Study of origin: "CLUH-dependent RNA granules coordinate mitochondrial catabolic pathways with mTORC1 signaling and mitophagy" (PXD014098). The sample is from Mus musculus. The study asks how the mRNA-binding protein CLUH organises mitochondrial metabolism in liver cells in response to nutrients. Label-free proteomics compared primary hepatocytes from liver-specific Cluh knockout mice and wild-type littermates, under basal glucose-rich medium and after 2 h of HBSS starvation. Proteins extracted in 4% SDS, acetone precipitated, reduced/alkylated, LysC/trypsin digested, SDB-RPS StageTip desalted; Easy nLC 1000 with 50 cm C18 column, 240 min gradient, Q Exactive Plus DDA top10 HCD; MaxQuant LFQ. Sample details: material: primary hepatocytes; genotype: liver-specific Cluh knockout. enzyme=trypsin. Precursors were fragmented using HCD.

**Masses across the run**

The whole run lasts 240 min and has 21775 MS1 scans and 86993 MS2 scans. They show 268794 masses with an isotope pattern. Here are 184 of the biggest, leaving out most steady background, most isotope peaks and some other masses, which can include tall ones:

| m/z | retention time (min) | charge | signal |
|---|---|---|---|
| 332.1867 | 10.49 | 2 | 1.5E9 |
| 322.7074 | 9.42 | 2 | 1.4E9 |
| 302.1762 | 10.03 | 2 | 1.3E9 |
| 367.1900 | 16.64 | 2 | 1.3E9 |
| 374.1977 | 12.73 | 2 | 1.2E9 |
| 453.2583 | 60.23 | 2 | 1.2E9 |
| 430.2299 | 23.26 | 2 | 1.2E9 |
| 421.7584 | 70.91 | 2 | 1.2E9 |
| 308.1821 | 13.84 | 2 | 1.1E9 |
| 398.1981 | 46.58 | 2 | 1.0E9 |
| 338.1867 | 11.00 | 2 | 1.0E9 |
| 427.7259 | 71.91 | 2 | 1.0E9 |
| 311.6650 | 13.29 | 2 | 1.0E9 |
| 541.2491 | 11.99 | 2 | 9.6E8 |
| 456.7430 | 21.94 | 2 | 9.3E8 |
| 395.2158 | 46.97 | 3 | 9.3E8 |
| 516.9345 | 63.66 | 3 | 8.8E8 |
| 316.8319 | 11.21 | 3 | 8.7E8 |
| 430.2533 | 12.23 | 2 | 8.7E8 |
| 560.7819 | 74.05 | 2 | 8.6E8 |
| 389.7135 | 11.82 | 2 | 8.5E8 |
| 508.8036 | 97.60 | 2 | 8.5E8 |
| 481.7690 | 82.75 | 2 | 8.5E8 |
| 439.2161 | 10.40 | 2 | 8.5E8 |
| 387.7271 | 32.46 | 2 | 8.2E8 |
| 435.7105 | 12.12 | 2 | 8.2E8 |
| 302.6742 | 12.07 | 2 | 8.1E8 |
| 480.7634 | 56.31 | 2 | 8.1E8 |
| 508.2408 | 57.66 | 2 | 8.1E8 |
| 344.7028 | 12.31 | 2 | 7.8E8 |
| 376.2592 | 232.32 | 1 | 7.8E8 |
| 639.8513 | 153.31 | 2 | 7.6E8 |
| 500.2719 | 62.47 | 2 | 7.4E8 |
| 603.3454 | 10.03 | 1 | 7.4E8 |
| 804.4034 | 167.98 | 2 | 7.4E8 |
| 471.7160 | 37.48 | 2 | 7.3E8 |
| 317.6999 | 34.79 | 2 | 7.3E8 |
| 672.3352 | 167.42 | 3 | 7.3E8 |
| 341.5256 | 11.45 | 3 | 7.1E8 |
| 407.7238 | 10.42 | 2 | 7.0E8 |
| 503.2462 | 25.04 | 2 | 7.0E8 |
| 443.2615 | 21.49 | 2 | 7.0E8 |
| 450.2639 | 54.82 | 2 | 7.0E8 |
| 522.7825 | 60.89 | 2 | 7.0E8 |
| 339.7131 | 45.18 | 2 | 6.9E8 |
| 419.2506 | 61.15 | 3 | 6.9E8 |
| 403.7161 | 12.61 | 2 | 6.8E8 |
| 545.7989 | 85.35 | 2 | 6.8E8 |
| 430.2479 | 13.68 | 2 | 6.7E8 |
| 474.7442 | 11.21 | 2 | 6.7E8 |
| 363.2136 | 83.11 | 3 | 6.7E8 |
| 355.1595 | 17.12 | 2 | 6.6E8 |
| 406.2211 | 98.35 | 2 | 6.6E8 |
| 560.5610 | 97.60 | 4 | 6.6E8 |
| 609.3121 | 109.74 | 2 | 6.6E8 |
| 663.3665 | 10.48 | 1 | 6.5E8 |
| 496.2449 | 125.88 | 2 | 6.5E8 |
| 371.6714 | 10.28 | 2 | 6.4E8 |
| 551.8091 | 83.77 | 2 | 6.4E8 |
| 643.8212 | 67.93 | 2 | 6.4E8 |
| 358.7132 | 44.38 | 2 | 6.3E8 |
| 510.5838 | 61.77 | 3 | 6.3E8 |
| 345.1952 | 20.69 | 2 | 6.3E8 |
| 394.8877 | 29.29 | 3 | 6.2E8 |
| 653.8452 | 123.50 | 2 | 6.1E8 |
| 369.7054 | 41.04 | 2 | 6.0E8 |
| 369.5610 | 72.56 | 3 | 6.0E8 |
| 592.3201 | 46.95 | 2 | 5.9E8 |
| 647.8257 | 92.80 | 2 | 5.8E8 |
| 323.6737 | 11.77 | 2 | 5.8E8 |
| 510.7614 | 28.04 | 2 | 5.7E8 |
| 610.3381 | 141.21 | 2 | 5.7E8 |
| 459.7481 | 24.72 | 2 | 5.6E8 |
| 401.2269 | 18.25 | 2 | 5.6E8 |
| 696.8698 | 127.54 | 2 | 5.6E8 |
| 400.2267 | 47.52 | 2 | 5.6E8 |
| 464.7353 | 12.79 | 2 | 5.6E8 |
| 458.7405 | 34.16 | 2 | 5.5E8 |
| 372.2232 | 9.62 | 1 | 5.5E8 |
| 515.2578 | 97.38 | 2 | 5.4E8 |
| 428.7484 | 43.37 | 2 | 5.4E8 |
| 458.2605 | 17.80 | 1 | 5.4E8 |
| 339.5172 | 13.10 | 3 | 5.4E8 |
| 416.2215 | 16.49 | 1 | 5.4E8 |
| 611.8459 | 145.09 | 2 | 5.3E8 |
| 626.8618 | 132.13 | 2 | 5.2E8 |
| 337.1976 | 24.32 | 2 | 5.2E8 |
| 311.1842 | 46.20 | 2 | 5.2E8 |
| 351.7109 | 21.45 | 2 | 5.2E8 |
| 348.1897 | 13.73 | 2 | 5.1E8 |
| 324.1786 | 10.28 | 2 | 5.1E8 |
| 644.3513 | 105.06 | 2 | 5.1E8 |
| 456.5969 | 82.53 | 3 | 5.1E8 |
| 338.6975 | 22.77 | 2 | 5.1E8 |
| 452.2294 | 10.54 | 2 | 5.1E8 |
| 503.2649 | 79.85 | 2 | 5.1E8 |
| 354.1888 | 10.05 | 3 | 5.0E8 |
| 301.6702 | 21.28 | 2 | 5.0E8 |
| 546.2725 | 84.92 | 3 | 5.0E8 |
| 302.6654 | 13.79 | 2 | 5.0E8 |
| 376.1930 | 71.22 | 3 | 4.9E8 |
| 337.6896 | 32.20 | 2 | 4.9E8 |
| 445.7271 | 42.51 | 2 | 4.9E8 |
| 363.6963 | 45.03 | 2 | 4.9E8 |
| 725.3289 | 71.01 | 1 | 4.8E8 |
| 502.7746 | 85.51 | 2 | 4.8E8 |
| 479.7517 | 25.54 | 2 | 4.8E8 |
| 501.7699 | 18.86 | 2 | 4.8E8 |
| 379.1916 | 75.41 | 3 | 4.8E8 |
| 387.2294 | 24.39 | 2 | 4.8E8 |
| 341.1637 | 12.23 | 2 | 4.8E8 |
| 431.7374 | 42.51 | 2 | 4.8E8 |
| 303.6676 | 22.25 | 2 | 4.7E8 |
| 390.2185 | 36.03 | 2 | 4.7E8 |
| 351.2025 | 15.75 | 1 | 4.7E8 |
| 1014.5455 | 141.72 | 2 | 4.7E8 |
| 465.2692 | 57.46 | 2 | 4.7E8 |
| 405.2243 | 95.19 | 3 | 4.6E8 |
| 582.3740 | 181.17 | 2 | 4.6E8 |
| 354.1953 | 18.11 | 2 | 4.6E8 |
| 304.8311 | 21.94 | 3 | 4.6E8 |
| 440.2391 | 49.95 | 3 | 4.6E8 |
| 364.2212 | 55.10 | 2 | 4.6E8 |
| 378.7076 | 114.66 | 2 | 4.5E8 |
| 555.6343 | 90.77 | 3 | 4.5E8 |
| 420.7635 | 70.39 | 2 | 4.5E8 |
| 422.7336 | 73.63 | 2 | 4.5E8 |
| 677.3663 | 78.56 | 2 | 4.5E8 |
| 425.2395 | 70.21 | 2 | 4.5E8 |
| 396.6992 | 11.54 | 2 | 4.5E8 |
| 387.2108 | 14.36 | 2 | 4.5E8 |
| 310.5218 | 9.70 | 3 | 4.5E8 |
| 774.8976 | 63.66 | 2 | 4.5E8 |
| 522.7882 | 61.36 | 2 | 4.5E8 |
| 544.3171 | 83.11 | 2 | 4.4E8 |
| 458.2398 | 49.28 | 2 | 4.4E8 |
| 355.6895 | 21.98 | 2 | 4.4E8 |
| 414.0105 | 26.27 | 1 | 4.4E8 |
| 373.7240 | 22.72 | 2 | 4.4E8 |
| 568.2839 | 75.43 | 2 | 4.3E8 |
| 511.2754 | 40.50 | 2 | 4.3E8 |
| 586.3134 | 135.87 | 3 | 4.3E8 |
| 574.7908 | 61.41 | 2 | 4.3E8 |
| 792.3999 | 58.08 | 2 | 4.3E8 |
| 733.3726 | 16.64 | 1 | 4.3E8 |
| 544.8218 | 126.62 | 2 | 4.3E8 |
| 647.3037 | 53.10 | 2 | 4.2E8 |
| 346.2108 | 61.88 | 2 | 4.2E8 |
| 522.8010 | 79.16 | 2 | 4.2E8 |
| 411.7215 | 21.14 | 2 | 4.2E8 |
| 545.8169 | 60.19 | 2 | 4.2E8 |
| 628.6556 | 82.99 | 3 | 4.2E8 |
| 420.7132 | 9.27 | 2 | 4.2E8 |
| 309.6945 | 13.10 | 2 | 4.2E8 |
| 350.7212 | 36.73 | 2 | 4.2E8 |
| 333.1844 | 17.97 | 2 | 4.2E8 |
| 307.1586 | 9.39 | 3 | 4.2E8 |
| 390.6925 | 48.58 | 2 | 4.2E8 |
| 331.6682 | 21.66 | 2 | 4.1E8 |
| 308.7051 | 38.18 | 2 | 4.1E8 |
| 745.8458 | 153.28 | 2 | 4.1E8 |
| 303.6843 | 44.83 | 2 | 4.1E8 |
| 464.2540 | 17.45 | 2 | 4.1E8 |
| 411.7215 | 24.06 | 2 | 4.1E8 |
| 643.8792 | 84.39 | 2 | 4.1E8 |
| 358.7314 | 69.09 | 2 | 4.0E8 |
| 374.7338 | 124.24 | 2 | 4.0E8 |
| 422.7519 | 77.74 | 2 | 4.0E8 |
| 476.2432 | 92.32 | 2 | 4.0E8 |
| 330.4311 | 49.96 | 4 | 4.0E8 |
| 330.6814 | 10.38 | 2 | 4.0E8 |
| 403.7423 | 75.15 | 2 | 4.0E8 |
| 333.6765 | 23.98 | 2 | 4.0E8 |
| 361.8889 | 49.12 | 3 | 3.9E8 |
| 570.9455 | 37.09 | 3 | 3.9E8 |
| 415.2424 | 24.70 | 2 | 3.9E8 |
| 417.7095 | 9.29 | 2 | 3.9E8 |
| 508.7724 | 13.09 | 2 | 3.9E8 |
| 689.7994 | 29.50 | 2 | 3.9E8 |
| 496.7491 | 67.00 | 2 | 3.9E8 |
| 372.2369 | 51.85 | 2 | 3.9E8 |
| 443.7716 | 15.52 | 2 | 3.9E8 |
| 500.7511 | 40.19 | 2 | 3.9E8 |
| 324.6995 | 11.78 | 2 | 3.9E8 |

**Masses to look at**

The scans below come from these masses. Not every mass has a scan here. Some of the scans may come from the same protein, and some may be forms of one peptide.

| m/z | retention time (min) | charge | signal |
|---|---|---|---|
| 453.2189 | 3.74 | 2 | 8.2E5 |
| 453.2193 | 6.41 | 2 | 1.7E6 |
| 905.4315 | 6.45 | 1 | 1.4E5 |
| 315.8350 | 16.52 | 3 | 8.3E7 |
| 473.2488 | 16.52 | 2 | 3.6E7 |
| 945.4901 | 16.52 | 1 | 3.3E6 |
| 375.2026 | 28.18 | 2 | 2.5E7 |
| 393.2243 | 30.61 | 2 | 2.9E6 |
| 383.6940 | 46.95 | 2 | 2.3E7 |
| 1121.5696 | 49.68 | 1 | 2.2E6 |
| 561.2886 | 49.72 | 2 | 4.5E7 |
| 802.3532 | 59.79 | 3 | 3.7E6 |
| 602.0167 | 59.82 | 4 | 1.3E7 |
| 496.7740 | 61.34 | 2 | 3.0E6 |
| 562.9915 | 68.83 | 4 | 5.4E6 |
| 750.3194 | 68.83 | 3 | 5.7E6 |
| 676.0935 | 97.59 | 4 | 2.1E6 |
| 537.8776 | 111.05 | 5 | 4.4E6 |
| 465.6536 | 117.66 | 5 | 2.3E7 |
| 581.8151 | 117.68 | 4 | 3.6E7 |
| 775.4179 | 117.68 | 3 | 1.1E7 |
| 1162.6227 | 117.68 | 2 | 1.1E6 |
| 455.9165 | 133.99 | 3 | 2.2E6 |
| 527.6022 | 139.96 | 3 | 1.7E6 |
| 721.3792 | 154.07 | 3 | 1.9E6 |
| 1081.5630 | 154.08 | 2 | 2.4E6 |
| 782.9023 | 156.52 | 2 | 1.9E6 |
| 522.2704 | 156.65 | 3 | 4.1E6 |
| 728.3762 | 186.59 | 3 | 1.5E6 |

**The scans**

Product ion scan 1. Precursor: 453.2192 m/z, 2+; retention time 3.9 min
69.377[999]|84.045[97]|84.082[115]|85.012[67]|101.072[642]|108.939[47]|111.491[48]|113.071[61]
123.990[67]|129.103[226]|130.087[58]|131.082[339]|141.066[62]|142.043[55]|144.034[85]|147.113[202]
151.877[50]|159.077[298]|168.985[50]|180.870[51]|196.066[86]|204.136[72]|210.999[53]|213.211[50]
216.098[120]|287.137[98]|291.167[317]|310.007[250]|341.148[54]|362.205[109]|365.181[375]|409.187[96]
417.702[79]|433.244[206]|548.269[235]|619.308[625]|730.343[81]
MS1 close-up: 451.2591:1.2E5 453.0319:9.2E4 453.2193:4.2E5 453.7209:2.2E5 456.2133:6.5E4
Top hit: SAGASEQQK [0.95]
Peak labels: 84.045 [immonium E-H2O]; 84.082 [immonium K-NH3]; 101.072 [immonium Q]; 129.103 [y1-H2O]; 130.087 [y1-NH3]; 131.082 [a2]; 141.066 [b2-H2O]; 147.113 [y1]; 159.077 [b2]; 216.098 [b3]; 287.137 [b4]; 365.181 [y7-H2O^2]; 619.308 [y5]; 730.343 [y7-NH3]

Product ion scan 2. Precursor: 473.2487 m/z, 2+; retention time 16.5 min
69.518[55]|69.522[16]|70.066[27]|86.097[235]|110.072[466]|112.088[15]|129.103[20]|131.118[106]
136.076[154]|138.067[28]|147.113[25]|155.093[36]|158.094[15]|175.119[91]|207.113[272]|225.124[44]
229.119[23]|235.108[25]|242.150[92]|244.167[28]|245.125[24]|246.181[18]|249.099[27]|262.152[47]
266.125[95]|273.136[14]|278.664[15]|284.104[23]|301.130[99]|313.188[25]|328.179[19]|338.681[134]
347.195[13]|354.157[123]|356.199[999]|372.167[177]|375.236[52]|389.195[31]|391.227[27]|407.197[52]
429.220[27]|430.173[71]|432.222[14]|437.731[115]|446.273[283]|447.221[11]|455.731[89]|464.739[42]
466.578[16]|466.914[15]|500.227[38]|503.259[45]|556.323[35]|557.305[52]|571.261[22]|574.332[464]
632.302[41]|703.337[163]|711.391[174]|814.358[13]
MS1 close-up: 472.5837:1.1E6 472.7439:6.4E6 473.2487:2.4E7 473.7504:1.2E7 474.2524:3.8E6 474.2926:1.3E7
Top hit: AYHQALSR [0.99]
Peak labels: 86.097 [immonium L/I]; 110.072 [immonium H]; 112.088 [immonium R-NH3]; 136.076 [immonium Y]; 158.094 [y1-NH3]; 175.119 [y1]; 207.113 [a2]; 235.108 [b2]; 245.125 [y2-NH3]; 262.152 [y2]; 266.125 [int(HQ)]; 273.136 [int(YH-CO)]; 278.664 [y5-H2O^2]; 301.130 [int(YH)]; 313.188 [int(QAL)]; 347.195 [y6-H2O^2]; 354.157 [b3-H2O]; 356.199 [y6^2]; 372.167 [b3]; 375.236 [y3]; 429.220 [y7-NH3^2]; 437.731 [y7^2]; 446.273 [y4]; 464.739 [prec-NH3^2]; 500.227 [b4]; 556.323 [y5-H2O]; 557.305 [y5-NH3]; 571.261 [b5]; 574.332 [y5]; 711.391 [y6]

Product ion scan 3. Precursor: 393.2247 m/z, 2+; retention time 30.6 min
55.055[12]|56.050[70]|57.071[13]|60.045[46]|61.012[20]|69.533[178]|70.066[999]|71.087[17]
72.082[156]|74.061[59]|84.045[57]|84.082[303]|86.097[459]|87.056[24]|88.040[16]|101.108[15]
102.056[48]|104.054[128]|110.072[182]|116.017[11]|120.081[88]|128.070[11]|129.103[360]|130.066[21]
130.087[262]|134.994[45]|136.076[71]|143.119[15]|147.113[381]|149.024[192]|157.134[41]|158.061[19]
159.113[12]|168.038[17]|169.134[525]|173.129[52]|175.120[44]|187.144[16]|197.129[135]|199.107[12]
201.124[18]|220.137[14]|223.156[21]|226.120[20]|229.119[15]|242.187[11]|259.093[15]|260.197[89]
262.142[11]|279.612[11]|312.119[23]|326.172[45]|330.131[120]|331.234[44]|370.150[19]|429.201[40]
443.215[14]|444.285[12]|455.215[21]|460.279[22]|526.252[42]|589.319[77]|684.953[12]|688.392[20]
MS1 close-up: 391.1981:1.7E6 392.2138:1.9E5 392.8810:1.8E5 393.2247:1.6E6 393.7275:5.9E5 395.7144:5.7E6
Top hit: VPEEALK [0.90]; else PVEEALK [0.05]
The order of two neighbouring residues is in doubt.
Peak labels, assuming the first: 70.066 [immonium P]; 72.082 [immonium V]; 84.045 [immonium E-H2O]; 84.082 [immonium K-NH3]; 86.097 [immonium L/I]; 101.108 [immonium K]; 102.056 [immonium E]; 129.103 [y1-H2O]; 130.087 [y1-NH3]; 147.113 [y1]; 169.134 [a2]; 197.129 [b2]; 242.187 [y2-H2O]; 259.093 [int(EE)]; 260.197 [y2]; 312.119 [int(EEA-H2O)]; 326.172 [b3]; 330.131 [int(EEA)]; 331.234 [y3]; 443.215 [int(EEAL)]; 455.215 [b4]; 460.279 [y4]; 526.252 [b5]; 589.319 [y5]

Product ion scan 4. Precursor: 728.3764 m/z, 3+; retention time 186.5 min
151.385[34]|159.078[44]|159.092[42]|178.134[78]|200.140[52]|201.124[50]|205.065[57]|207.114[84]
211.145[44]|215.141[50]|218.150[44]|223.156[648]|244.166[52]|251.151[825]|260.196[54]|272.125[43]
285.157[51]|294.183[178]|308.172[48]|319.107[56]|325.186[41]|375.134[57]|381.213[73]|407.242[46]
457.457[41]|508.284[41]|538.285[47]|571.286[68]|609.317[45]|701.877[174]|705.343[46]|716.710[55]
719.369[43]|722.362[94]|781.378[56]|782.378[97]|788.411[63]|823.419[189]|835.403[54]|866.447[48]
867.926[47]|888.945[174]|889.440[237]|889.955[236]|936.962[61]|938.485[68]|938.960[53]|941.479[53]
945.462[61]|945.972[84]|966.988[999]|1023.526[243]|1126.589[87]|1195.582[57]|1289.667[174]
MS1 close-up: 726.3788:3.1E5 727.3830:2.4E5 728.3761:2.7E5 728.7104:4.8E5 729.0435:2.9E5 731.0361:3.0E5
Top hit: HLGVMAGDIYSVFRNAASFK [0.99]
Peak labels: 159.078 [int(AS)]; 223.156 [a2]; 251.151 [b2]; 294.183 [y2]; 308.172 [b3]; 375.134 [int(MAGD)]; 381.213 [y3]; 407.242 [b4]; 538.285 [b5]; 609.317 [b6]; 701.877 [y12^2]; 722.362 [prec-H2O^3]; 781.378 [b8]; 823.419 [y15^2]; 866.447 [b16^2]; 888.945 [y16^2]; 889.440 [y16^2+i]; 936.962 [b18-NH3^2]; 938.485 [y17^2]; 945.462 [b18^2]; 945.972 [b18^2+i]; 966.988 [y18^2]; 1023.526 [y19^2]; 1126.589 [y10]; 1289.667 [y11]

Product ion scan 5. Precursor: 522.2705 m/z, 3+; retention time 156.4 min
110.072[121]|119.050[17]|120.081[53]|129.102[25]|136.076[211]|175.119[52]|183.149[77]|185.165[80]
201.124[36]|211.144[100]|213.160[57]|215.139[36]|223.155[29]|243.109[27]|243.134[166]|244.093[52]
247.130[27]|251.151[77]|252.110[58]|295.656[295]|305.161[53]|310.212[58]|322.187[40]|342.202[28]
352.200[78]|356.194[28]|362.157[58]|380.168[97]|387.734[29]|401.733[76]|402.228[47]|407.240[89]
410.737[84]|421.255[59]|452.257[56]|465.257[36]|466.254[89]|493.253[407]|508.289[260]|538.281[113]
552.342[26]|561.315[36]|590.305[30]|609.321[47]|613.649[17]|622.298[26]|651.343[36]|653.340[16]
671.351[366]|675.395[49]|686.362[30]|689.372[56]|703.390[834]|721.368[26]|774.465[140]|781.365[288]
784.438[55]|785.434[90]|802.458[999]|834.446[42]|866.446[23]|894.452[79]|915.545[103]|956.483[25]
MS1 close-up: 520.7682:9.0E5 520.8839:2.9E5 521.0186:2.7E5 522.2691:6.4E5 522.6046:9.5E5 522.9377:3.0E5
Relative to scan 4, the neutral mass is about 618.32 Da lighter. The peaks in common include scan 4's b2, b4, b5, b6 and b8. Shifted by that mass: that scan's y11 to 671.351 (y5 here).
Top hit: HLGVMAGDIYSVFR [0.99]
Peak labels: 110.072 [immonium H]; 120.081 [immonium F]; 136.076 [immonium Y]; 175.119 [y1]; 223.155 [a2]; 244.093 [int(AGD)]; 251.151 [b2]; 305.161 [b6^2]; 322.187 [y2]; 407.240 [b4]; 421.255 [y3]; 508.289 [y4]; 538.281 [b5]; 609.321 [b6]; 653.340 [y5-H2O]; 671.351 [y5]; 781.365 [b8]; 784.438 [y6]; 894.452 [b9]; 956.483 [y8]

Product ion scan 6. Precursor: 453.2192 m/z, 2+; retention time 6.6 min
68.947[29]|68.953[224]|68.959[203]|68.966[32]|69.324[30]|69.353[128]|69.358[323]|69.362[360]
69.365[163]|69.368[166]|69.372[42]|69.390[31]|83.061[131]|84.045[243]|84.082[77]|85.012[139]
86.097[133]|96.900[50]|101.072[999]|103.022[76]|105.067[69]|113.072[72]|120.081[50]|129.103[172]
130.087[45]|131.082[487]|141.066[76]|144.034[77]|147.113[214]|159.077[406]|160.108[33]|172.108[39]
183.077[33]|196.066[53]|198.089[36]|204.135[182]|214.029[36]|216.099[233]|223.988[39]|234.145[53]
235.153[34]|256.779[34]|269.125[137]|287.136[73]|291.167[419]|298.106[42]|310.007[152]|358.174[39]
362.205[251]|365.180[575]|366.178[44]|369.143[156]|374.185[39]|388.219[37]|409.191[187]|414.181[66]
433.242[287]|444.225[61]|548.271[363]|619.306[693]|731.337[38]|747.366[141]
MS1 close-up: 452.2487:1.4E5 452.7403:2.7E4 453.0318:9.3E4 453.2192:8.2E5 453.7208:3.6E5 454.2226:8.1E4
The same precursor as scan 1, but 3 min later. Shared peaks include scan 1's b2, b3, b4, y1 and y5.
Top hit: SAGASEQQK [0.85]
Peak labels: 84.045 [immonium E-H2O]; 84.082 [immonium K-NH3]; 101.072 [immonium Q]; 129.103 [y1-H2O]; 130.087 [y1-NH3]; 131.082 [a2]; 141.066 [b2-H2O]; 147.113 [y1]; 159.077 [b2]; 198.089 [b3-H2O]; 216.099 [b3]; 269.125 [b4-H2O]; 287.136 [b4]; 365.180 [y7-H2O^2]; 374.185 [y7^2]; 619.306 [y5]; 747.366 [y7]

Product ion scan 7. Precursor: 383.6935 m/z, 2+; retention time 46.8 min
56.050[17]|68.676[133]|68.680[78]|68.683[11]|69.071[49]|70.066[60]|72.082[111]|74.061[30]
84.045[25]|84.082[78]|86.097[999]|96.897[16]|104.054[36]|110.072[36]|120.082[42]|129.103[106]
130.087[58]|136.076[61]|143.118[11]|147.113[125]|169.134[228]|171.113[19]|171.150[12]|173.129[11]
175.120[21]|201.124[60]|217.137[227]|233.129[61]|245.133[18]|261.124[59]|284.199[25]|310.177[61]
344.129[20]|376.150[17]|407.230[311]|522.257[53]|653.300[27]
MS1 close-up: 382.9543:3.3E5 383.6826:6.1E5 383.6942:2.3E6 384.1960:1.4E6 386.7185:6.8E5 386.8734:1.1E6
Top hit: no reliable match

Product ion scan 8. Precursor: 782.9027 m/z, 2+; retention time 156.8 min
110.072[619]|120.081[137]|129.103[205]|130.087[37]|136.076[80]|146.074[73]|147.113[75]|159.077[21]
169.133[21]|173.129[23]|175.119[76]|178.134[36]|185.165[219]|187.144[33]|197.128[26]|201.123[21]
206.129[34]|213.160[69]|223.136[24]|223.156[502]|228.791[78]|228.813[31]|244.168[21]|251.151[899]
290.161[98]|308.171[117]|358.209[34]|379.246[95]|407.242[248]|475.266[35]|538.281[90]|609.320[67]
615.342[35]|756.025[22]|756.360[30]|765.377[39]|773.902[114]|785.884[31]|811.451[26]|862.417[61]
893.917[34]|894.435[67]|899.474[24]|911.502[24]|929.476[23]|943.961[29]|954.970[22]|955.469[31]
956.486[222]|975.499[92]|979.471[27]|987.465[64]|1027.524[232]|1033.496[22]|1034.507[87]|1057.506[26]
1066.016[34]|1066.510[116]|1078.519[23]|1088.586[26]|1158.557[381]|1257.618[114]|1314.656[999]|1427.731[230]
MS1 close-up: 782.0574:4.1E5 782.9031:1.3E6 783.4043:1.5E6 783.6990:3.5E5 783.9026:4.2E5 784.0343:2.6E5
The same neutral mass as scan 5, at another charge and at about the same time. Shared peaks include that scan's b2, b4, b5, b6, y1 and y8.
Top hit: HLGVMAGDIYSVFR [0.99]
Peak labels: 110.072 [immonium H]; 120.081 [immonium F]; 136.076 [immonium Y]; 175.119 [y1]; 223.156 [a2]; 251.151 [b2]; 290.161 [b3-H2O]; 308.171 [b3]; 379.246 [a4]; 407.242 [b4]; 538.281 [b5]; 609.320 [b6]; 773.902 [prec-H2O^2]; 899.474 [y7]; 956.486 [y8]; 1027.524 [y9]; 1057.506 [b10]; 1158.557 [y10]; 1257.618 [y11]; 1314.656 [y12]; 1427.731 [y13]

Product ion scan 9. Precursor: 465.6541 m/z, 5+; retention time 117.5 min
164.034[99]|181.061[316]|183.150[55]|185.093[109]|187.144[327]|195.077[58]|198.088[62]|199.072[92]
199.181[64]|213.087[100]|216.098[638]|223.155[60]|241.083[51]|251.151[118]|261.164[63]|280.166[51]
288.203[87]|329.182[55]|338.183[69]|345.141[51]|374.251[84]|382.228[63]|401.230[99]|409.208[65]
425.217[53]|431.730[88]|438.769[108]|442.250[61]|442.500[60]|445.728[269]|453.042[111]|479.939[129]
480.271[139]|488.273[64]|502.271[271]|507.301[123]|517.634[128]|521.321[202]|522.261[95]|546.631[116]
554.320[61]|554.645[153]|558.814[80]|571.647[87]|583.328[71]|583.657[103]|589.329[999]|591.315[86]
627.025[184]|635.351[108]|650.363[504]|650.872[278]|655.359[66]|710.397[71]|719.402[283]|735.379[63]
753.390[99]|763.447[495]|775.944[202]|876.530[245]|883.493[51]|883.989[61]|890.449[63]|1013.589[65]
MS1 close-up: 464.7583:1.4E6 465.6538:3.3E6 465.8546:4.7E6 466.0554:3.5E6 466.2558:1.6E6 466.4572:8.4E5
Top hit: SQETISQLHSTVHLIEFARK [0.99]
Peak labels: 198.088 [b2-H2O]; 199.072 [b2-NH3]; 216.098 [b2]; 223.155 [int(LH-CO)]; 251.151 [int(LH)]; 261.164 [y4^2]; 329.182 [int(ISQ)]; 338.183 [int(LHS)]; 345.141 [b3]; 374.251 [y3]; 382.228 [y6^2]; 425.217 [int(HSTV)]; 438.769 [y7^2]; 479.939 [y12^3]; 480.271 [y12^3+i]; 507.301 [y8^2]; 517.634 [y13^3]; 521.321 [y4]; 589.329 [y15^3]; 627.025 [y16^3]; 650.363 [y5]; 650.872 [y11^2]; 710.397 [y12-H2O^2]; 719.402 [y12^2]; 763.447 [y6]; 775.944 [y13^2]; 876.530 [y7]; 883.493 [y15^2]; 883.989 [y15^2+i]; 1013.589 [y8]

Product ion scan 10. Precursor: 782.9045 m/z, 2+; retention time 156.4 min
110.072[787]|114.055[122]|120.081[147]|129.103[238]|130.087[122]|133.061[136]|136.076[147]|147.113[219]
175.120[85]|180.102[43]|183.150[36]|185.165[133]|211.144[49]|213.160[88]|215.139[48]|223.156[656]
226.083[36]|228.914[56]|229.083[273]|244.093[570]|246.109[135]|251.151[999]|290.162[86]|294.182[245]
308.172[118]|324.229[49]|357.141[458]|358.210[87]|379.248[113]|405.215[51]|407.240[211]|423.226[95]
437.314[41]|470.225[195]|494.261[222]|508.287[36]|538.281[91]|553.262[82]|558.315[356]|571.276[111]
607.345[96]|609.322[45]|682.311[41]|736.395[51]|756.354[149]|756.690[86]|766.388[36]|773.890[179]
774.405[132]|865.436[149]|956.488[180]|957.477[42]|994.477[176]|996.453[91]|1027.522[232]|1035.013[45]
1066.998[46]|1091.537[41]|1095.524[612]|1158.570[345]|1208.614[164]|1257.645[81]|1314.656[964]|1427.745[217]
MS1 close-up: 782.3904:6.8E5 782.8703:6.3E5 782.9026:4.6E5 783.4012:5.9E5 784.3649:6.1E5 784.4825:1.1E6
Same precursor as scan 8 and at about the same time. Recurring here: scan 8's b6, y1, y8, y9, y10, y11, y12 and y13.
Top hit: HLGVMAGDIYSVFR [0.99]
Peak labels: 110.072 [immonium H]; 120.081 [immonium F]; 136.076 [immonium Y]; 175.120 [y1]; 223.156 [a2]; 244.093 [int(AGD)]; 251.151 [b2]; 290.162 [b3-H2O]; 308.172 [b3]; 379.248 [a4]; 407.240 [b4]; 470.225 [y8-NH3^2]; 508.287 [y4]; 538.281 [b5]; 571.276 [y10-NH3^2]; 609.322 [b6]; 773.890 [prec-H2O^2]; 956.488 [y8]; 1027.522 [y9]; 1158.570 [y10]; 1257.645 [y11]; 1314.656 [y12]; 1427.745 [y13]

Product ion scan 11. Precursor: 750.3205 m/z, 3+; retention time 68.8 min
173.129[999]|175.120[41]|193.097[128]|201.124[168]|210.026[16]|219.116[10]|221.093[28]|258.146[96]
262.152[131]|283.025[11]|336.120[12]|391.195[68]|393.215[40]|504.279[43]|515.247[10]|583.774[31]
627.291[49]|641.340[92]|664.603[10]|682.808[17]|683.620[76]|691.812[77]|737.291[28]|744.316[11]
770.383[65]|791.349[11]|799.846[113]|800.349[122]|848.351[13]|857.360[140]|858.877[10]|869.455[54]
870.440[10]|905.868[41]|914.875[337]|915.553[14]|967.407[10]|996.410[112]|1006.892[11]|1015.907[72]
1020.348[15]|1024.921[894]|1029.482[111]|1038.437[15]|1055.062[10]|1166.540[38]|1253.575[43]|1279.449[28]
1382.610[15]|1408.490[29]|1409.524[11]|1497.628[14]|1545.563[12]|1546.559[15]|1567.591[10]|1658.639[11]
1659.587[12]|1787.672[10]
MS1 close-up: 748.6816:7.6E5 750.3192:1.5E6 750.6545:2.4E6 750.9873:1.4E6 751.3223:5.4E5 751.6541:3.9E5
Top hit: SIGYDDTDESHC(cam)VEHIESR [0.99]
Peak labels: 173.129 [a2]; 175.120 [y1]; 193.097 [int(GY-CO)]; 201.124 [b2]; 221.093 [int(GY)]; 258.146 [b3]; 262.152 [y2]; 336.120 [int(GYD)]; 391.195 [y3]; 504.279 [y4]; 515.247 [y8^2]; 583.774 [y9^2]; 627.291 [y10^2]; 641.340 [y5]; 682.808 [y11-H2O^2]; 683.620 [y17^3]; 691.812 [y11^2]; 744.316 [prec-H2O^3]; 770.383 [y6]; 799.846 [y13^2]; 800.349 [y13^2+i]; 848.351 [y14-H2O^2]; 857.360 [y14^2]; 869.455 [y7]; 905.868 [y15-H2O^2]; 914.875 [y15^2]; 996.410 [y16^2]; 1015.907 [y17-H2O^2]; 1024.921 [y17^2]; 1029.482 [y8]; 1166.540 [y9]; 1253.575 [y10]; 1382.610 [y11]

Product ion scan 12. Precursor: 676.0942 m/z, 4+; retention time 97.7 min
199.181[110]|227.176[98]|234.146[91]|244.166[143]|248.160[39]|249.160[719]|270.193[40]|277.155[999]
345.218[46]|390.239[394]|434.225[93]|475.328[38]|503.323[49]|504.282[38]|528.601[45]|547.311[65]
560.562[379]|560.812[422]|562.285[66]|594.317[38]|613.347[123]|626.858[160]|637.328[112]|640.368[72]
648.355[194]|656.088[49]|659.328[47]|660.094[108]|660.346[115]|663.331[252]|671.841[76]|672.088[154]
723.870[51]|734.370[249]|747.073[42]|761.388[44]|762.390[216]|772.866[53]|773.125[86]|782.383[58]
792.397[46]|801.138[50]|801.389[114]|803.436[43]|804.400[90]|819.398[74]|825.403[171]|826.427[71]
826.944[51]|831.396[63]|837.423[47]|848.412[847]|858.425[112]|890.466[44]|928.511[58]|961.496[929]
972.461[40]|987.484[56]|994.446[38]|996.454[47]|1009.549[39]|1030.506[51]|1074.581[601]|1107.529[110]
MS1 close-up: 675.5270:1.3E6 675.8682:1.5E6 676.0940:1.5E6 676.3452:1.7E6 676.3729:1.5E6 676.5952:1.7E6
Top hit: KVEGFDM(ox)VQKPSNYERLESLSTK [0.90]
Peak labels: 248.160 [y2]; 660.094 [prec-CH4SO^4]; 660.346 [prec-CH4SO^4+i]; 671.841 [prec-NH3^4]; 672.088 [prec-NH3^4+i]; 762.390 [y13^2]; 782.383 [y20^3]; 825.403 [y21^3]; 826.427 [y14^2]; 858.425 [y22^3]; 890.466 [y15^2]

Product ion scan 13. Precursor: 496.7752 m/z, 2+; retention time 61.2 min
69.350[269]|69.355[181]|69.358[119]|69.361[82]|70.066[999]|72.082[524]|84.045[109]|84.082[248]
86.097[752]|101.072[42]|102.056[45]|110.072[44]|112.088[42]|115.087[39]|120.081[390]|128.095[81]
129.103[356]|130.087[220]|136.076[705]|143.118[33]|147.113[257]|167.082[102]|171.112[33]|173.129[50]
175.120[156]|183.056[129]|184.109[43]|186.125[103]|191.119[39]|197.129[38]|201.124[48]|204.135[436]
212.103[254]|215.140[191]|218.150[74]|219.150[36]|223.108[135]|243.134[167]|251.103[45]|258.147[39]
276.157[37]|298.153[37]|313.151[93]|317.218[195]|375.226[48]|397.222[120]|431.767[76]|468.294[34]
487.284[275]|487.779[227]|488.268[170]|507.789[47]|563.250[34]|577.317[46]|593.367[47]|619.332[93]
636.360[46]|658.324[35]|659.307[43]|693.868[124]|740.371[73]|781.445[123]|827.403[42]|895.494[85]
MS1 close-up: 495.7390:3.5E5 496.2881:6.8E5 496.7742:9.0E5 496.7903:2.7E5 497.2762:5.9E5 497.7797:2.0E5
Top hit: unknown

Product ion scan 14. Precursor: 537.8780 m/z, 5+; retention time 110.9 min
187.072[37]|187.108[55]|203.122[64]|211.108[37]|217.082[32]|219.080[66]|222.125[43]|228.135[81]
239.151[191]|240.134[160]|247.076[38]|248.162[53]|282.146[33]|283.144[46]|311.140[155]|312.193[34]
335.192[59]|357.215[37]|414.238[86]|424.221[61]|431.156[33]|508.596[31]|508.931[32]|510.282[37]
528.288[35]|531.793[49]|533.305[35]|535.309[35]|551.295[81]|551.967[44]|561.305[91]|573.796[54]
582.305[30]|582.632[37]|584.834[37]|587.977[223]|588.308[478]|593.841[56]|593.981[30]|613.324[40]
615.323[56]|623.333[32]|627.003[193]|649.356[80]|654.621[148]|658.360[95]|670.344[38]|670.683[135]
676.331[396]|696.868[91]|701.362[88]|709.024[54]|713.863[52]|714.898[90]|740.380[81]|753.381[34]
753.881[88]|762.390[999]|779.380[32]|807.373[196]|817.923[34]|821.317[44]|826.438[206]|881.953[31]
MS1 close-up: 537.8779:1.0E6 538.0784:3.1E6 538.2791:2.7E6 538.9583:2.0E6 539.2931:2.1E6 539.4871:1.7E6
Relative to scan 12, this peptide measures about 15.99 Da lighter. Recurring here: scan 12's y2, y13^2 and y14^2.
Top hit: KVEGFDMVQKPSNYERLESLSTK [0.99]
Peak labels: 187.072 [int(EG)]; 217.082 [int(ES)]; 219.080 [int(DM-CO)]; 228.135 [int(VQ)]; 247.076 [int(DM)]; 248.162 [y2]; 335.192 [y3]; 357.215 [b3]; 414.238 [b4]; 508.596 [y13^3]; 508.931 [y13^3+i]; 531.793 [y9^2]; 533.305 [a5]; 535.309 [y5]; 551.295 [y14^3]; 561.305 [b5]; 593.981 [y15^3]; 613.324 [y10^2]; 627.003 [y16^3]; 670.344 [y11^2]; 670.683 [y17^3]; 676.331 [b6]; 709.024 [y18^3]; 713.863 [y12^2]; 753.381 [y13-H2O^2]; 753.881 [y13-NH3^2]; 762.390 [y13^2]; 779.380 [a7]; 807.373 [b7]; 817.923 [y14-NH3^2]; 826.438 [y14^2]; 881.953 [y15-NH3^2]

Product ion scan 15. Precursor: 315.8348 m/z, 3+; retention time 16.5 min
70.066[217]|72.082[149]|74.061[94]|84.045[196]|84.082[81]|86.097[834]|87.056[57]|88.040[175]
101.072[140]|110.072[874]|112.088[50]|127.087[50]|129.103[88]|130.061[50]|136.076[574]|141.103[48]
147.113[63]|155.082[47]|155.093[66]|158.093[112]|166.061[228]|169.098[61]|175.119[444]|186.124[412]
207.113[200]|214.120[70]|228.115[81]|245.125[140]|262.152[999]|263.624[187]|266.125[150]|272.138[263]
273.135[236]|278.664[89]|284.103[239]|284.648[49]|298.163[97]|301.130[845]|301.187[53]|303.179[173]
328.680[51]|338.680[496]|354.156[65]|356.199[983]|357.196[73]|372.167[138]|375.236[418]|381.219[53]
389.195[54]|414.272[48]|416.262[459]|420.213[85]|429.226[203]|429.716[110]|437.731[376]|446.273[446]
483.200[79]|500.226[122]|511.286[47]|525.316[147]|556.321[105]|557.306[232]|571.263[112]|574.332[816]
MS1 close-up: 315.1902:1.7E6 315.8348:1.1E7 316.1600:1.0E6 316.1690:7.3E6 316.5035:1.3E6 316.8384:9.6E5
Same neutral mass as scan 2, in a different charge state and at about the same time. The peaks in common include that scan's b5, y1, y2, y3, y4, y5, y6^2 and y7^2.
Top hit: AYHQALSR [0.99]
Peak labels: 84.045 [immonium Q-NH3]; 86.097 [immonium L/I]; 101.072 [immonium Q]; 110.072 [immonium H]; 112.088 [immonium R-NH3]; 136.076 [immonium Y]; 158.093 [y1-NH3]; 175.119 [y1]; 207.113 [a2]; 245.125 [y2-NH3]; 262.152 [y2]; 266.125 [int(HQ)]; 273.135 [int(YH-CO)]; 278.664 [y5-H2O^2]; 301.130 [int(YH)]; 354.156 [b3-H2O]; 356.199 [y6^2]; 372.167 [b3]; 375.236 [y3]; 437.731 [y7^2]; 446.273 [y4]; 483.200 [b4-NH3]; 500.226 [b4]; 556.321 [y5-H2O]; 557.306 [y5-NH3]; 571.263 [b5]; 574.332 [y5]

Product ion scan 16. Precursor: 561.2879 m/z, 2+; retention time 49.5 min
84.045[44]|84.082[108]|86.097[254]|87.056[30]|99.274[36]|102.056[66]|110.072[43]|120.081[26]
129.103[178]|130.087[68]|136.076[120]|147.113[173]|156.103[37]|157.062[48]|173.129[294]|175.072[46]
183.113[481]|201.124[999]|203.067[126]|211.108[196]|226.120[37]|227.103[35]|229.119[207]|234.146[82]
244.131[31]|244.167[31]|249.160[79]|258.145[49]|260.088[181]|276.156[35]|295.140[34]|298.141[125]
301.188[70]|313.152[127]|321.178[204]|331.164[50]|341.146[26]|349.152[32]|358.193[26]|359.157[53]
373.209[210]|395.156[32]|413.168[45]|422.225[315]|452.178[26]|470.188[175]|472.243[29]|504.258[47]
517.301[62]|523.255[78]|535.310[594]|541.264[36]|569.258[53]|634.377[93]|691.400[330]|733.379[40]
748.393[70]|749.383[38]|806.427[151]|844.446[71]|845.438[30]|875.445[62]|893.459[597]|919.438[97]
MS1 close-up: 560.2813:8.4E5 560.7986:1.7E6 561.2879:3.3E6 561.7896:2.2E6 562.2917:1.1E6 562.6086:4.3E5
Top hit: EVSDGVLTSSK [0.99]
Peak labels: 84.045 [immonium E-H2O]; 84.082 [immonium K-NH3]; 86.097 [immonium L/I]; 102.056 [a1]; 129.103 [y1-H2O]; 130.087 [y1-NH3]; 147.113 [y1]; 157.062 [int(SS-H2O)]; 175.072 [int(SS)]; 201.124 [a2]; 203.067 [int(SD)]; 211.108 [b2-H2O]; 229.119 [b2]; 234.146 [y2]; 260.088 [int(SDG)]; 298.141 [b3-H2O]; 321.178 [y3]; 359.157 [int(VSDG)]; 413.168 [b4-H2O]; 422.225 [y4]; 470.188 [b5-H2O]; 517.301 [y5-H2O]; 535.310 [y5]; 569.258 [b6-H2O]; 634.377 [y6]; 691.400 [y7]; 806.427 [y8]; 875.445 [y9-H2O]; 893.459 [y9]
Another precursor seems to contribute: LYDKIDPEK, 2+, precursor 560.80. Ions: 276.156 [y2]; 373.209 [y3]; 748.393 [b6]; 844.446 [y7]; 845.438 [b7]

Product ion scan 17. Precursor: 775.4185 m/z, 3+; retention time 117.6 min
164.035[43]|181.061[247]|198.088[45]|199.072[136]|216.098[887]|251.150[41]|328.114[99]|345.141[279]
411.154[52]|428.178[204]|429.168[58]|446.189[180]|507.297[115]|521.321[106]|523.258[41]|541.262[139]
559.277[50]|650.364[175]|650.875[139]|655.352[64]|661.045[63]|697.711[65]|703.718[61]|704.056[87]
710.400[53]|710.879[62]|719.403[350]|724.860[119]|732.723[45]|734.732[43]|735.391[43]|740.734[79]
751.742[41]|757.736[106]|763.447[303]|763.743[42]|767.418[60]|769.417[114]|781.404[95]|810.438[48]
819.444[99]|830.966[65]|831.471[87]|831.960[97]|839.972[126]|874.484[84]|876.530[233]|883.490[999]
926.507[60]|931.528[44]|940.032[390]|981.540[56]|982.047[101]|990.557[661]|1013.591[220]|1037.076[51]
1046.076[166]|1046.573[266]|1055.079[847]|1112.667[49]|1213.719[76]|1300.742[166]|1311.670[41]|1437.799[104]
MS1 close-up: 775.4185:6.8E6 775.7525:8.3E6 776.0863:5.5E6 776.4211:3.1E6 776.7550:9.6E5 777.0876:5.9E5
Same neutral mass as scan 9, in a different charge state and at about the same time. The peaks in common include that scan's y5, y6, y7, y8, y8^2, y11^2, y12^2 and y15^2.
Top hit: SQETISQLHSTVHLIEFARK [0.99]
Peak labels: 198.088 [b2-H2O]; 199.072 [b2-NH3]; 216.098 [b2]; 251.150 [int(LH)]; 328.114 [b3-NH3]; 345.141 [b3]; 428.178 [b4-H2O]; 446.189 [b4]; 507.297 [y8^2]; 521.321 [y4]; 541.262 [b5-H2O]; 559.277 [b5]; 650.364 [y5]; 650.875 [y11^2]; 703.718 [y18^3]; 704.056 [y18^3+i]; 710.400 [y12-H2O^2]; 719.403 [y12^2]; 724.860 [b13^2]; 763.447 [y6]; 769.417 [prec-H2O^3]; 781.404 [b14^2]; 830.966 [y14-H2O^2]; 831.471 [y14-H2O^2+i]; 839.972 [y14^2]; 874.484 [y15-H2O^2]; 876.530 [y7]; 883.490 [y15^2]; 931.528 [y16-NH3^2]; 940.032 [y16^2]; 982.047 [y17-NH3^2]; 990.557 [y17^2]; 1013.591 [y8]; 1046.076 [y18-H2O^2]; 1046.573 [y18-NH3^2]; 1055.079 [y18^2]; 1112.667 [y9]; 1300.742 [y11]; 1437.799 [y12]

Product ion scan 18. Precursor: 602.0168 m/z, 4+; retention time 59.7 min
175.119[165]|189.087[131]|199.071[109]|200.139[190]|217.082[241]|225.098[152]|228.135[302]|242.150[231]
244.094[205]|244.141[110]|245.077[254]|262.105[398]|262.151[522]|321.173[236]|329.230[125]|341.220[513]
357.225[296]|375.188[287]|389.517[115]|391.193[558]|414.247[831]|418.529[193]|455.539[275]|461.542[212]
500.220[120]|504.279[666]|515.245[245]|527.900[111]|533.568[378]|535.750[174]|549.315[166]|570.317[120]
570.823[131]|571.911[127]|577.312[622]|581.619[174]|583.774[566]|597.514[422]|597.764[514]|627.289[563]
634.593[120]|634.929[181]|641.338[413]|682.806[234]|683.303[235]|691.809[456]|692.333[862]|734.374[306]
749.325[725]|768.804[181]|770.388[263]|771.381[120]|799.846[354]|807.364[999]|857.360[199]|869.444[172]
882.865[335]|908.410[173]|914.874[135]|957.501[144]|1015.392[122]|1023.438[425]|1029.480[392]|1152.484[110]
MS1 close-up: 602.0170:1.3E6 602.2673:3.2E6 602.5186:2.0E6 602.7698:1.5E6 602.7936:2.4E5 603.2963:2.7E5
Compared with scan 11, this peptide measures about 156.10 Da heavier. Shared peaks include scan 11's y8, y8^2, y9^2, y10^2, y11^2, y13^2, y14^2 and y15^2. Moved by the same mass: that scan's b2 to 357.225 (b3 here), b3 to 414.247 (b4 here).
Top hit: RSIGYDDTDESHC(cam)VEHIESR [0.99]
Peak labels: 175.119 [y1]; 189.087 [int(DT-CO)]; 199.071 [int(DT-H2O)]; 217.082 [int(DT)]; 225.098 [int(SH)]; 244.141 [b2]; 245.077 [int(DE)]; 262.151 [y2]; 321.173 [y5^2]; 329.230 [a3]; 357.225 [b3]; 389.517 [y9^3]; 391.193 [y3]; 414.247 [b4]; 418.529 [y10^3]; 461.542 [y11^3]; 504.279 [y4]; 515.245 [y8^2]; 533.568 [y13^3]; 549.315 [a5]; 571.911 [y14^3]; 577.312 [b5]; 583.774 [y9^2]; 597.514 [prec-H2O^4]; 597.764 [prec-NH3^4]; 627.289 [y10^2]; 634.593 [b16^3]; 634.929 [b16^3+i]; 641.338 [y5]; 682.806 [y11-H2O^2]; 683.303 [y11-NH3^2]; 691.809 [y11^2]; 692.333 [b6]; 749.325 [y12^2]; 768.804 [b13^2]; 770.388 [y6]; 799.846 [y13^2]; 807.364 [b7]; 857.360 [y14^2]; 869.444 [y7]; 882.865 [b15^2]; 908.410 [b8]; 914.874 [y15^2]; 1023.438 [b9]; 1029.480 [y8]; 1152.484 [b10]

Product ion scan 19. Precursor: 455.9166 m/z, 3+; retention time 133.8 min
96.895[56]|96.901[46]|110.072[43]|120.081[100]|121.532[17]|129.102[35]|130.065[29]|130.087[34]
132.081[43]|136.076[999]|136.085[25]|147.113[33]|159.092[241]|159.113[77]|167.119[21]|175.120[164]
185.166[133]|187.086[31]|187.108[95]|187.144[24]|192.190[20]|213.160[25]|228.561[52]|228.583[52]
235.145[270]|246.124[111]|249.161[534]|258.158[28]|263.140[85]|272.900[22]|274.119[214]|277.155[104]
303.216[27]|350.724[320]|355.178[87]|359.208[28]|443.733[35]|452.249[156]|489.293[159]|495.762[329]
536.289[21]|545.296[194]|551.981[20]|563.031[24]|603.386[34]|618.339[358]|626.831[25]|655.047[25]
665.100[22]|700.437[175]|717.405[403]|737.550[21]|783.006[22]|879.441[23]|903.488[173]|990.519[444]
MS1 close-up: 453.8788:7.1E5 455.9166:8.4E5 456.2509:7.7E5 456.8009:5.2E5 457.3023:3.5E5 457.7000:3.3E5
Top hit: LYVSWVEWKR [0.99]
Peak labels: 136.076 [immonium Y]; 159.092 [immonium W]; 159.113 [int(VS-CO)]; 175.120 [y1]; 187.108 [int(VS)]; 235.145 [int(YV-CO)]; 246.124 [int(SW-CO)]; 249.161 [a2]; 263.140 [int(YV)]; 274.119 [int(SW)]; 277.155 [b2]; 303.216 [y2]; 359.208 [y5^2]; 443.733 [y6-NH3^2]; 452.249 [y6^2]; 489.293 [y3]; 495.762 [y7^2]; 536.289 [y8-H2O^2]; 545.296 [y8^2]; 618.339 [y4]; 626.831 [y9^2]; 717.405 [y5]; 903.488 [y6]; 990.519 [y7]

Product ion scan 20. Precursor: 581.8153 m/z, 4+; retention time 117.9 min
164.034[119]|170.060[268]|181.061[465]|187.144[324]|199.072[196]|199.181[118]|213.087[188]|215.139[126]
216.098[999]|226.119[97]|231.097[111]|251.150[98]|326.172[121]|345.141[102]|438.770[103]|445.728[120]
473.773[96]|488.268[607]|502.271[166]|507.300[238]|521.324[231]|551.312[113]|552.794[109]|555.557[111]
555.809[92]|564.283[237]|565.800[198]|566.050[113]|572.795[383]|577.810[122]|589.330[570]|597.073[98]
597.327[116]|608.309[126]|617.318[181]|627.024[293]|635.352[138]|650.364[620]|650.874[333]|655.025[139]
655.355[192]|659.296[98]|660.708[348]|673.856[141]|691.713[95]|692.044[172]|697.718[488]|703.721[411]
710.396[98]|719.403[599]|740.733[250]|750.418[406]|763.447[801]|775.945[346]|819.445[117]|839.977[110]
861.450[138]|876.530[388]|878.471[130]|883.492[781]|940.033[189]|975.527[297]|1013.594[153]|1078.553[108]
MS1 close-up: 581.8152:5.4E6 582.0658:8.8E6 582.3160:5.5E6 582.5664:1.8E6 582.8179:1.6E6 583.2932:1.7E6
Same neutral mass as scan 17, in a different charge state and at about the same time. Recurring here: that scan's y8, y8^2, y11^2, y12^2, y14^2, y15^2, y16^2 and y18^3.
Top hit: SQETISQLHSTVHLIEFARK [0.99]
Peak labels: 187.144 [int(TI-CO)]; 199.072 [b2-NH3]; 213.087 [int(ET-H2O)]; 215.139 [int(TI)]; 216.098 [b2]; 231.097 [int(ET)]; 251.150 [int(LH)]; 345.141 [b3]; 438.770 [y7^2]; 507.300 [y8^2]; 521.324 [y4]; 589.330 [y15^3]; 627.024 [y16^3]; 650.364 [y5]; 650.874 [y11^2]; 660.708 [y17^3]; 703.721 [y18^3]; 710.396 [y12-H2O^2]; 719.403 [y12^2]; 763.447 [y6]; 775.945 [y13^2]; 839.977 [y14^2]; 876.530 [y7]; 883.492 [y15^2]; 940.033 [y16^2]; 1013.594 [y8]

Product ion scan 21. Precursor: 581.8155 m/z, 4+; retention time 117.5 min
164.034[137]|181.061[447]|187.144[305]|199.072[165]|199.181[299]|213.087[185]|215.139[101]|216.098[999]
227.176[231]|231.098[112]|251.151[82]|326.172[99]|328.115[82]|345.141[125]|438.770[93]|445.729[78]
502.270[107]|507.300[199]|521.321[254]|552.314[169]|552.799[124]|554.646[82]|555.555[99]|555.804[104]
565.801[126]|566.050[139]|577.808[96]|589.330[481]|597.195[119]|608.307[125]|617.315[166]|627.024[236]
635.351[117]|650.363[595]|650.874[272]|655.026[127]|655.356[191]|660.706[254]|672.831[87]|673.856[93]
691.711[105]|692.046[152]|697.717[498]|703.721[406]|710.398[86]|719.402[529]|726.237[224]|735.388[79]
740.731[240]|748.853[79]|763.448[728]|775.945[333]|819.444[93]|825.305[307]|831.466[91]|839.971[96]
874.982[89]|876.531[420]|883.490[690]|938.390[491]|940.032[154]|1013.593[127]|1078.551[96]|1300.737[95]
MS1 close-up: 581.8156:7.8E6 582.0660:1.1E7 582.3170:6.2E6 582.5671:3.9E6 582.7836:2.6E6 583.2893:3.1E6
The same neutral mass as scan 17, in a different charge state and at about the same time. Shared peaks include that scan's y8^2, y11, y11^2, y12^2, y14^2, y15^2, y16^2 and y18^3.
Top hit: SQETISQLHSTVHLIEFARK [0.99]
Peak labels: 187.144 [int(TI-CO)]; 199.072 [b2-NH3]; 199.181 [int(LI-CO)]; 213.087 [int(ET-H2O)]; 215.139 [int(TI)]; 216.098 [b2]; 227.176 [int(LI)]; 231.098 [int(ET)]; 251.151 [int(LH)]; 328.115 [b3-NH3]; 345.141 [b3]; 438.770 [y7^2]; 507.300 [y8^2]; 521.321 [y4]; 589.330 [y15^3]; 627.024 [y16^3]; 650.363 [y5]; 650.874 [y11^2]; 660.706 [y17^3]; 703.721 [y18^3]; 710.398 [y12-H2O^2]; 719.402 [y12^2]; 763.448 [y6]; 775.945 [y13^2]; 831.466 [y14-NH3^2]; 839.971 [y14^2]; 874.982 [y15-NH3^2]; 876.531 [y7]; 883.490 [y15^2]; 940.032 [y16^2]; 1013.593 [y8]; 1300.737 [y11]

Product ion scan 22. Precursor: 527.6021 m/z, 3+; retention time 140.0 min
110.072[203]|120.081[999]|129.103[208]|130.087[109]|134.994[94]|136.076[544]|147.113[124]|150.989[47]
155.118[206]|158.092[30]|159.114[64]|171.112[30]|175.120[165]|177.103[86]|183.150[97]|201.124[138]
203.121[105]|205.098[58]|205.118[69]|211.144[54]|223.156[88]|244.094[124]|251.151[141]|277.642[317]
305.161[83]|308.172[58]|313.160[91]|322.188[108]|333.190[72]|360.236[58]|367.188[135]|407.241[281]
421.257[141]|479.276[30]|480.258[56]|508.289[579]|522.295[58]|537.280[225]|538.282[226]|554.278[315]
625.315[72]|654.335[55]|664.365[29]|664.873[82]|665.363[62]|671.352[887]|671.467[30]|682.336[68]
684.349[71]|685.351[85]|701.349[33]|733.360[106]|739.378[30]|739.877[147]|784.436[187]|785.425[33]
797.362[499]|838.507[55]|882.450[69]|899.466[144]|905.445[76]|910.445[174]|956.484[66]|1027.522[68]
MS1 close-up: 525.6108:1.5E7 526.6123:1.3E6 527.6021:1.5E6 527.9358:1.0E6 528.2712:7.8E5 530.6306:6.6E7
Relative to scan 10, the neutral mass is about 15.99 Da heavier. The peaks in common include scan 10's b2, b3, b4, y1, y4, y8 and y9. Shifted by that mass: scan 10's b5 to 554.278, b6 to 625.315.
Top hit: HLGVM(ox)AGDIYSVFR [0.99]
Peak labels: 110.072 [immonium H]; 120.081 [immonium F]; 136.076 [immonium Y]; 158.092 [y1-NH3]; 171.112 [int(LG)]; 175.120 [y1]; 223.156 [a2]; 244.094 [int(AGD)]; 251.151 [b2]; 277.642 [b5^2]; 305.161 [y2-NH3]; 308.172 [b3]; 313.160 [b6^2]; 322.188 [y2]; 407.241 [b4]; 421.257 [y3]; 508.289 [y4]; 554.278 [b5]; 625.315 [b6]; 671.352 [y5]; 682.336 [b7]; 733.360 [b8-CH4SO]; 784.436 [y6]; 797.362 [b8]; 882.450 [a9]; 899.466 [y7]; 910.445 [b9]; 956.484 [y8]; 1027.522 [y9]

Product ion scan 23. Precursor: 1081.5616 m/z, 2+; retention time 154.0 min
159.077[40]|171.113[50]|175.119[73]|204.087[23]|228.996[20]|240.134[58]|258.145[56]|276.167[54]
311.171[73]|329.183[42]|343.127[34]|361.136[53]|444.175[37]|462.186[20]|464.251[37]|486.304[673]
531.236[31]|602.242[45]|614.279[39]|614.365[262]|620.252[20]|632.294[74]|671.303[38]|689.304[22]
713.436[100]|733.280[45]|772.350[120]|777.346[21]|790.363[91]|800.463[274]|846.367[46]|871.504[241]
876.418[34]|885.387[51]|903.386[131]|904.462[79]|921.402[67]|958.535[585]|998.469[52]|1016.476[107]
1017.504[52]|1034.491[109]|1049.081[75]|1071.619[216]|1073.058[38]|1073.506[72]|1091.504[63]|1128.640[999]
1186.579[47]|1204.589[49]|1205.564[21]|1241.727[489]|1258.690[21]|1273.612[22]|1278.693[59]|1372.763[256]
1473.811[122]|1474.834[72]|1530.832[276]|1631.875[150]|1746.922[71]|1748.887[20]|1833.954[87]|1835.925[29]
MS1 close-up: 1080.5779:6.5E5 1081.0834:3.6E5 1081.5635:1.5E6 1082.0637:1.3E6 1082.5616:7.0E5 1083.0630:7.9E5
Top hit: AVSASDTGTMLGLSASVQPLTR [0.99]
Peak labels: 159.077 [int(SA)]; 171.113 [b2]; 175.119 [y1]; 240.134 [b3-H2O]; 258.145 [b3]; 276.167 [y2]; 311.171 [b4-H2O]; 329.183 [b4]; 361.136 [int(SASD)]; 486.304 [y4]; 531.236 [b6]; 614.279 [b7-H2O]; 614.365 [y5]; 632.294 [b7]; 671.303 [b8-H2O]; 689.304 [b8]; 713.436 [y6]; 772.350 [b9-H2O]; 790.363 [b9]; 800.463 [y7]; 871.504 [y8]; 903.386 [b10-H2O]; 921.402 [b10]; 958.535 [y9]; 1016.476 [b11-H2O]; 1034.491 [b11]; 1071.619 [y10]; 1073.058 [prec-NH3^2]; 1073.506 [b12-H2O]; 1091.504 [b12]; 1128.640 [y11]; 1186.579 [b13-H2O]; 1204.589 [b13]; 1241.727 [y12]; 1273.612 [b14-H2O]; 1372.763 [y13]; 1473.811 [y14]; 1530.832 [y15]; 1631.875 [y16]; 1746.922 [y17]; 1833.954 [y18]

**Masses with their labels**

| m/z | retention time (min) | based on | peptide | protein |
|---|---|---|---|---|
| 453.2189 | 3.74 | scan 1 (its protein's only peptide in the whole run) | SAGASEQQK | Cdhr2 (rests on one peptide) |
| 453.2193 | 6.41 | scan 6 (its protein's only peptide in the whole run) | SAGASEQQK | Cdhr2 (rests on one peptide) |
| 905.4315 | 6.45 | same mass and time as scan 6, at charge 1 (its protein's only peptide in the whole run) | SAGASEQQK | Cdhr2 (rests on one peptide) |
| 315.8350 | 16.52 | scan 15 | AYHQALSR | Plin2 |
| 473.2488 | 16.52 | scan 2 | AYHQALSR | Plin2 |
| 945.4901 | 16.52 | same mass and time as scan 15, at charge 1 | AYHQALSR | Plin2 |
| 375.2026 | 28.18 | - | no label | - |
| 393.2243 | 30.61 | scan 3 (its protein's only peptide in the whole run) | VPEEALK | Cep170 (or a close relative) (rests on one peptide) |
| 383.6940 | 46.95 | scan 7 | no label | - |
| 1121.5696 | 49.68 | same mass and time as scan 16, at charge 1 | EVSDGVLTSSK | Plin2 |
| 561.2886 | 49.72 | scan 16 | EVSDGVLTSSK | Plin2 |
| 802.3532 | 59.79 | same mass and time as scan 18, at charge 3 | RSIGYDDTDESHC(cam)VEHIESR | Plin2 |
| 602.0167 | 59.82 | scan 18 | RSIGYDDTDESHC(cam)VEHIESR | Plin2 |
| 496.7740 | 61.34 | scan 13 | no label | - |
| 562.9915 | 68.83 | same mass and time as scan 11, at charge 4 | SIGYDDTDESHC(cam)VEHIESR | Plin2 |
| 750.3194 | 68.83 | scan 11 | SIGYDDTDESHC(cam)VEHIESR | Plin2 |
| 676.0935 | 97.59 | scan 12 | KVEGFDM(ox)VQKPSNYERLESLSTK | Plin2 |
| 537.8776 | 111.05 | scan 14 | KVEGFDMVQKPSNYERLESLSTK | Plin2 |
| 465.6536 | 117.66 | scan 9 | SQETISQLHSTVHLIEFARK | Plin2 |
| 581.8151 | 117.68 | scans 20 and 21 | SQETISQLHSTVHLIEFARK | Plin2 |
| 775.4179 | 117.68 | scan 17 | SQETISQLHSTVHLIEFARK | Plin2 |
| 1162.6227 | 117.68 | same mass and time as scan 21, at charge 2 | SQETISQLHSTVHLIEFARK | Plin2 |
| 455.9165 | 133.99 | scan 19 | LYVSWVEWKR | Plin2 |
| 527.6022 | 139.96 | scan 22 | HLGVM(ox)AGDIYSVFR | Plin2 |
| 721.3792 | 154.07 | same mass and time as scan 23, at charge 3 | AVSASDTGTMLGLSASVQPLTR | Slc67a1 |
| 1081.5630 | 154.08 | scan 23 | AVSASDTGTMLGLSASVQPLTR | Slc67a1 |
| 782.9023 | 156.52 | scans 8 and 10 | HLGVMAGDIYSVFR | Plin2 |
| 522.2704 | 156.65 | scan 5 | HLGVMAGDIYSVFR | Plin2 |
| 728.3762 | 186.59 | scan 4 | HLGVMAGDIYSVFRNAASFK | Plin2 |

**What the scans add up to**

- Scans 2, 4, 5, 8, 9, 10, 11, 12, 14, 15, 16, 17, 18, 19, 20, 21 and 22: 9 peptides of Perilipin-2 (Plin2, P43883). These scans cover residues 202-224, 229-236, 244-263, 279-307 and 343-373 of its 425 residues.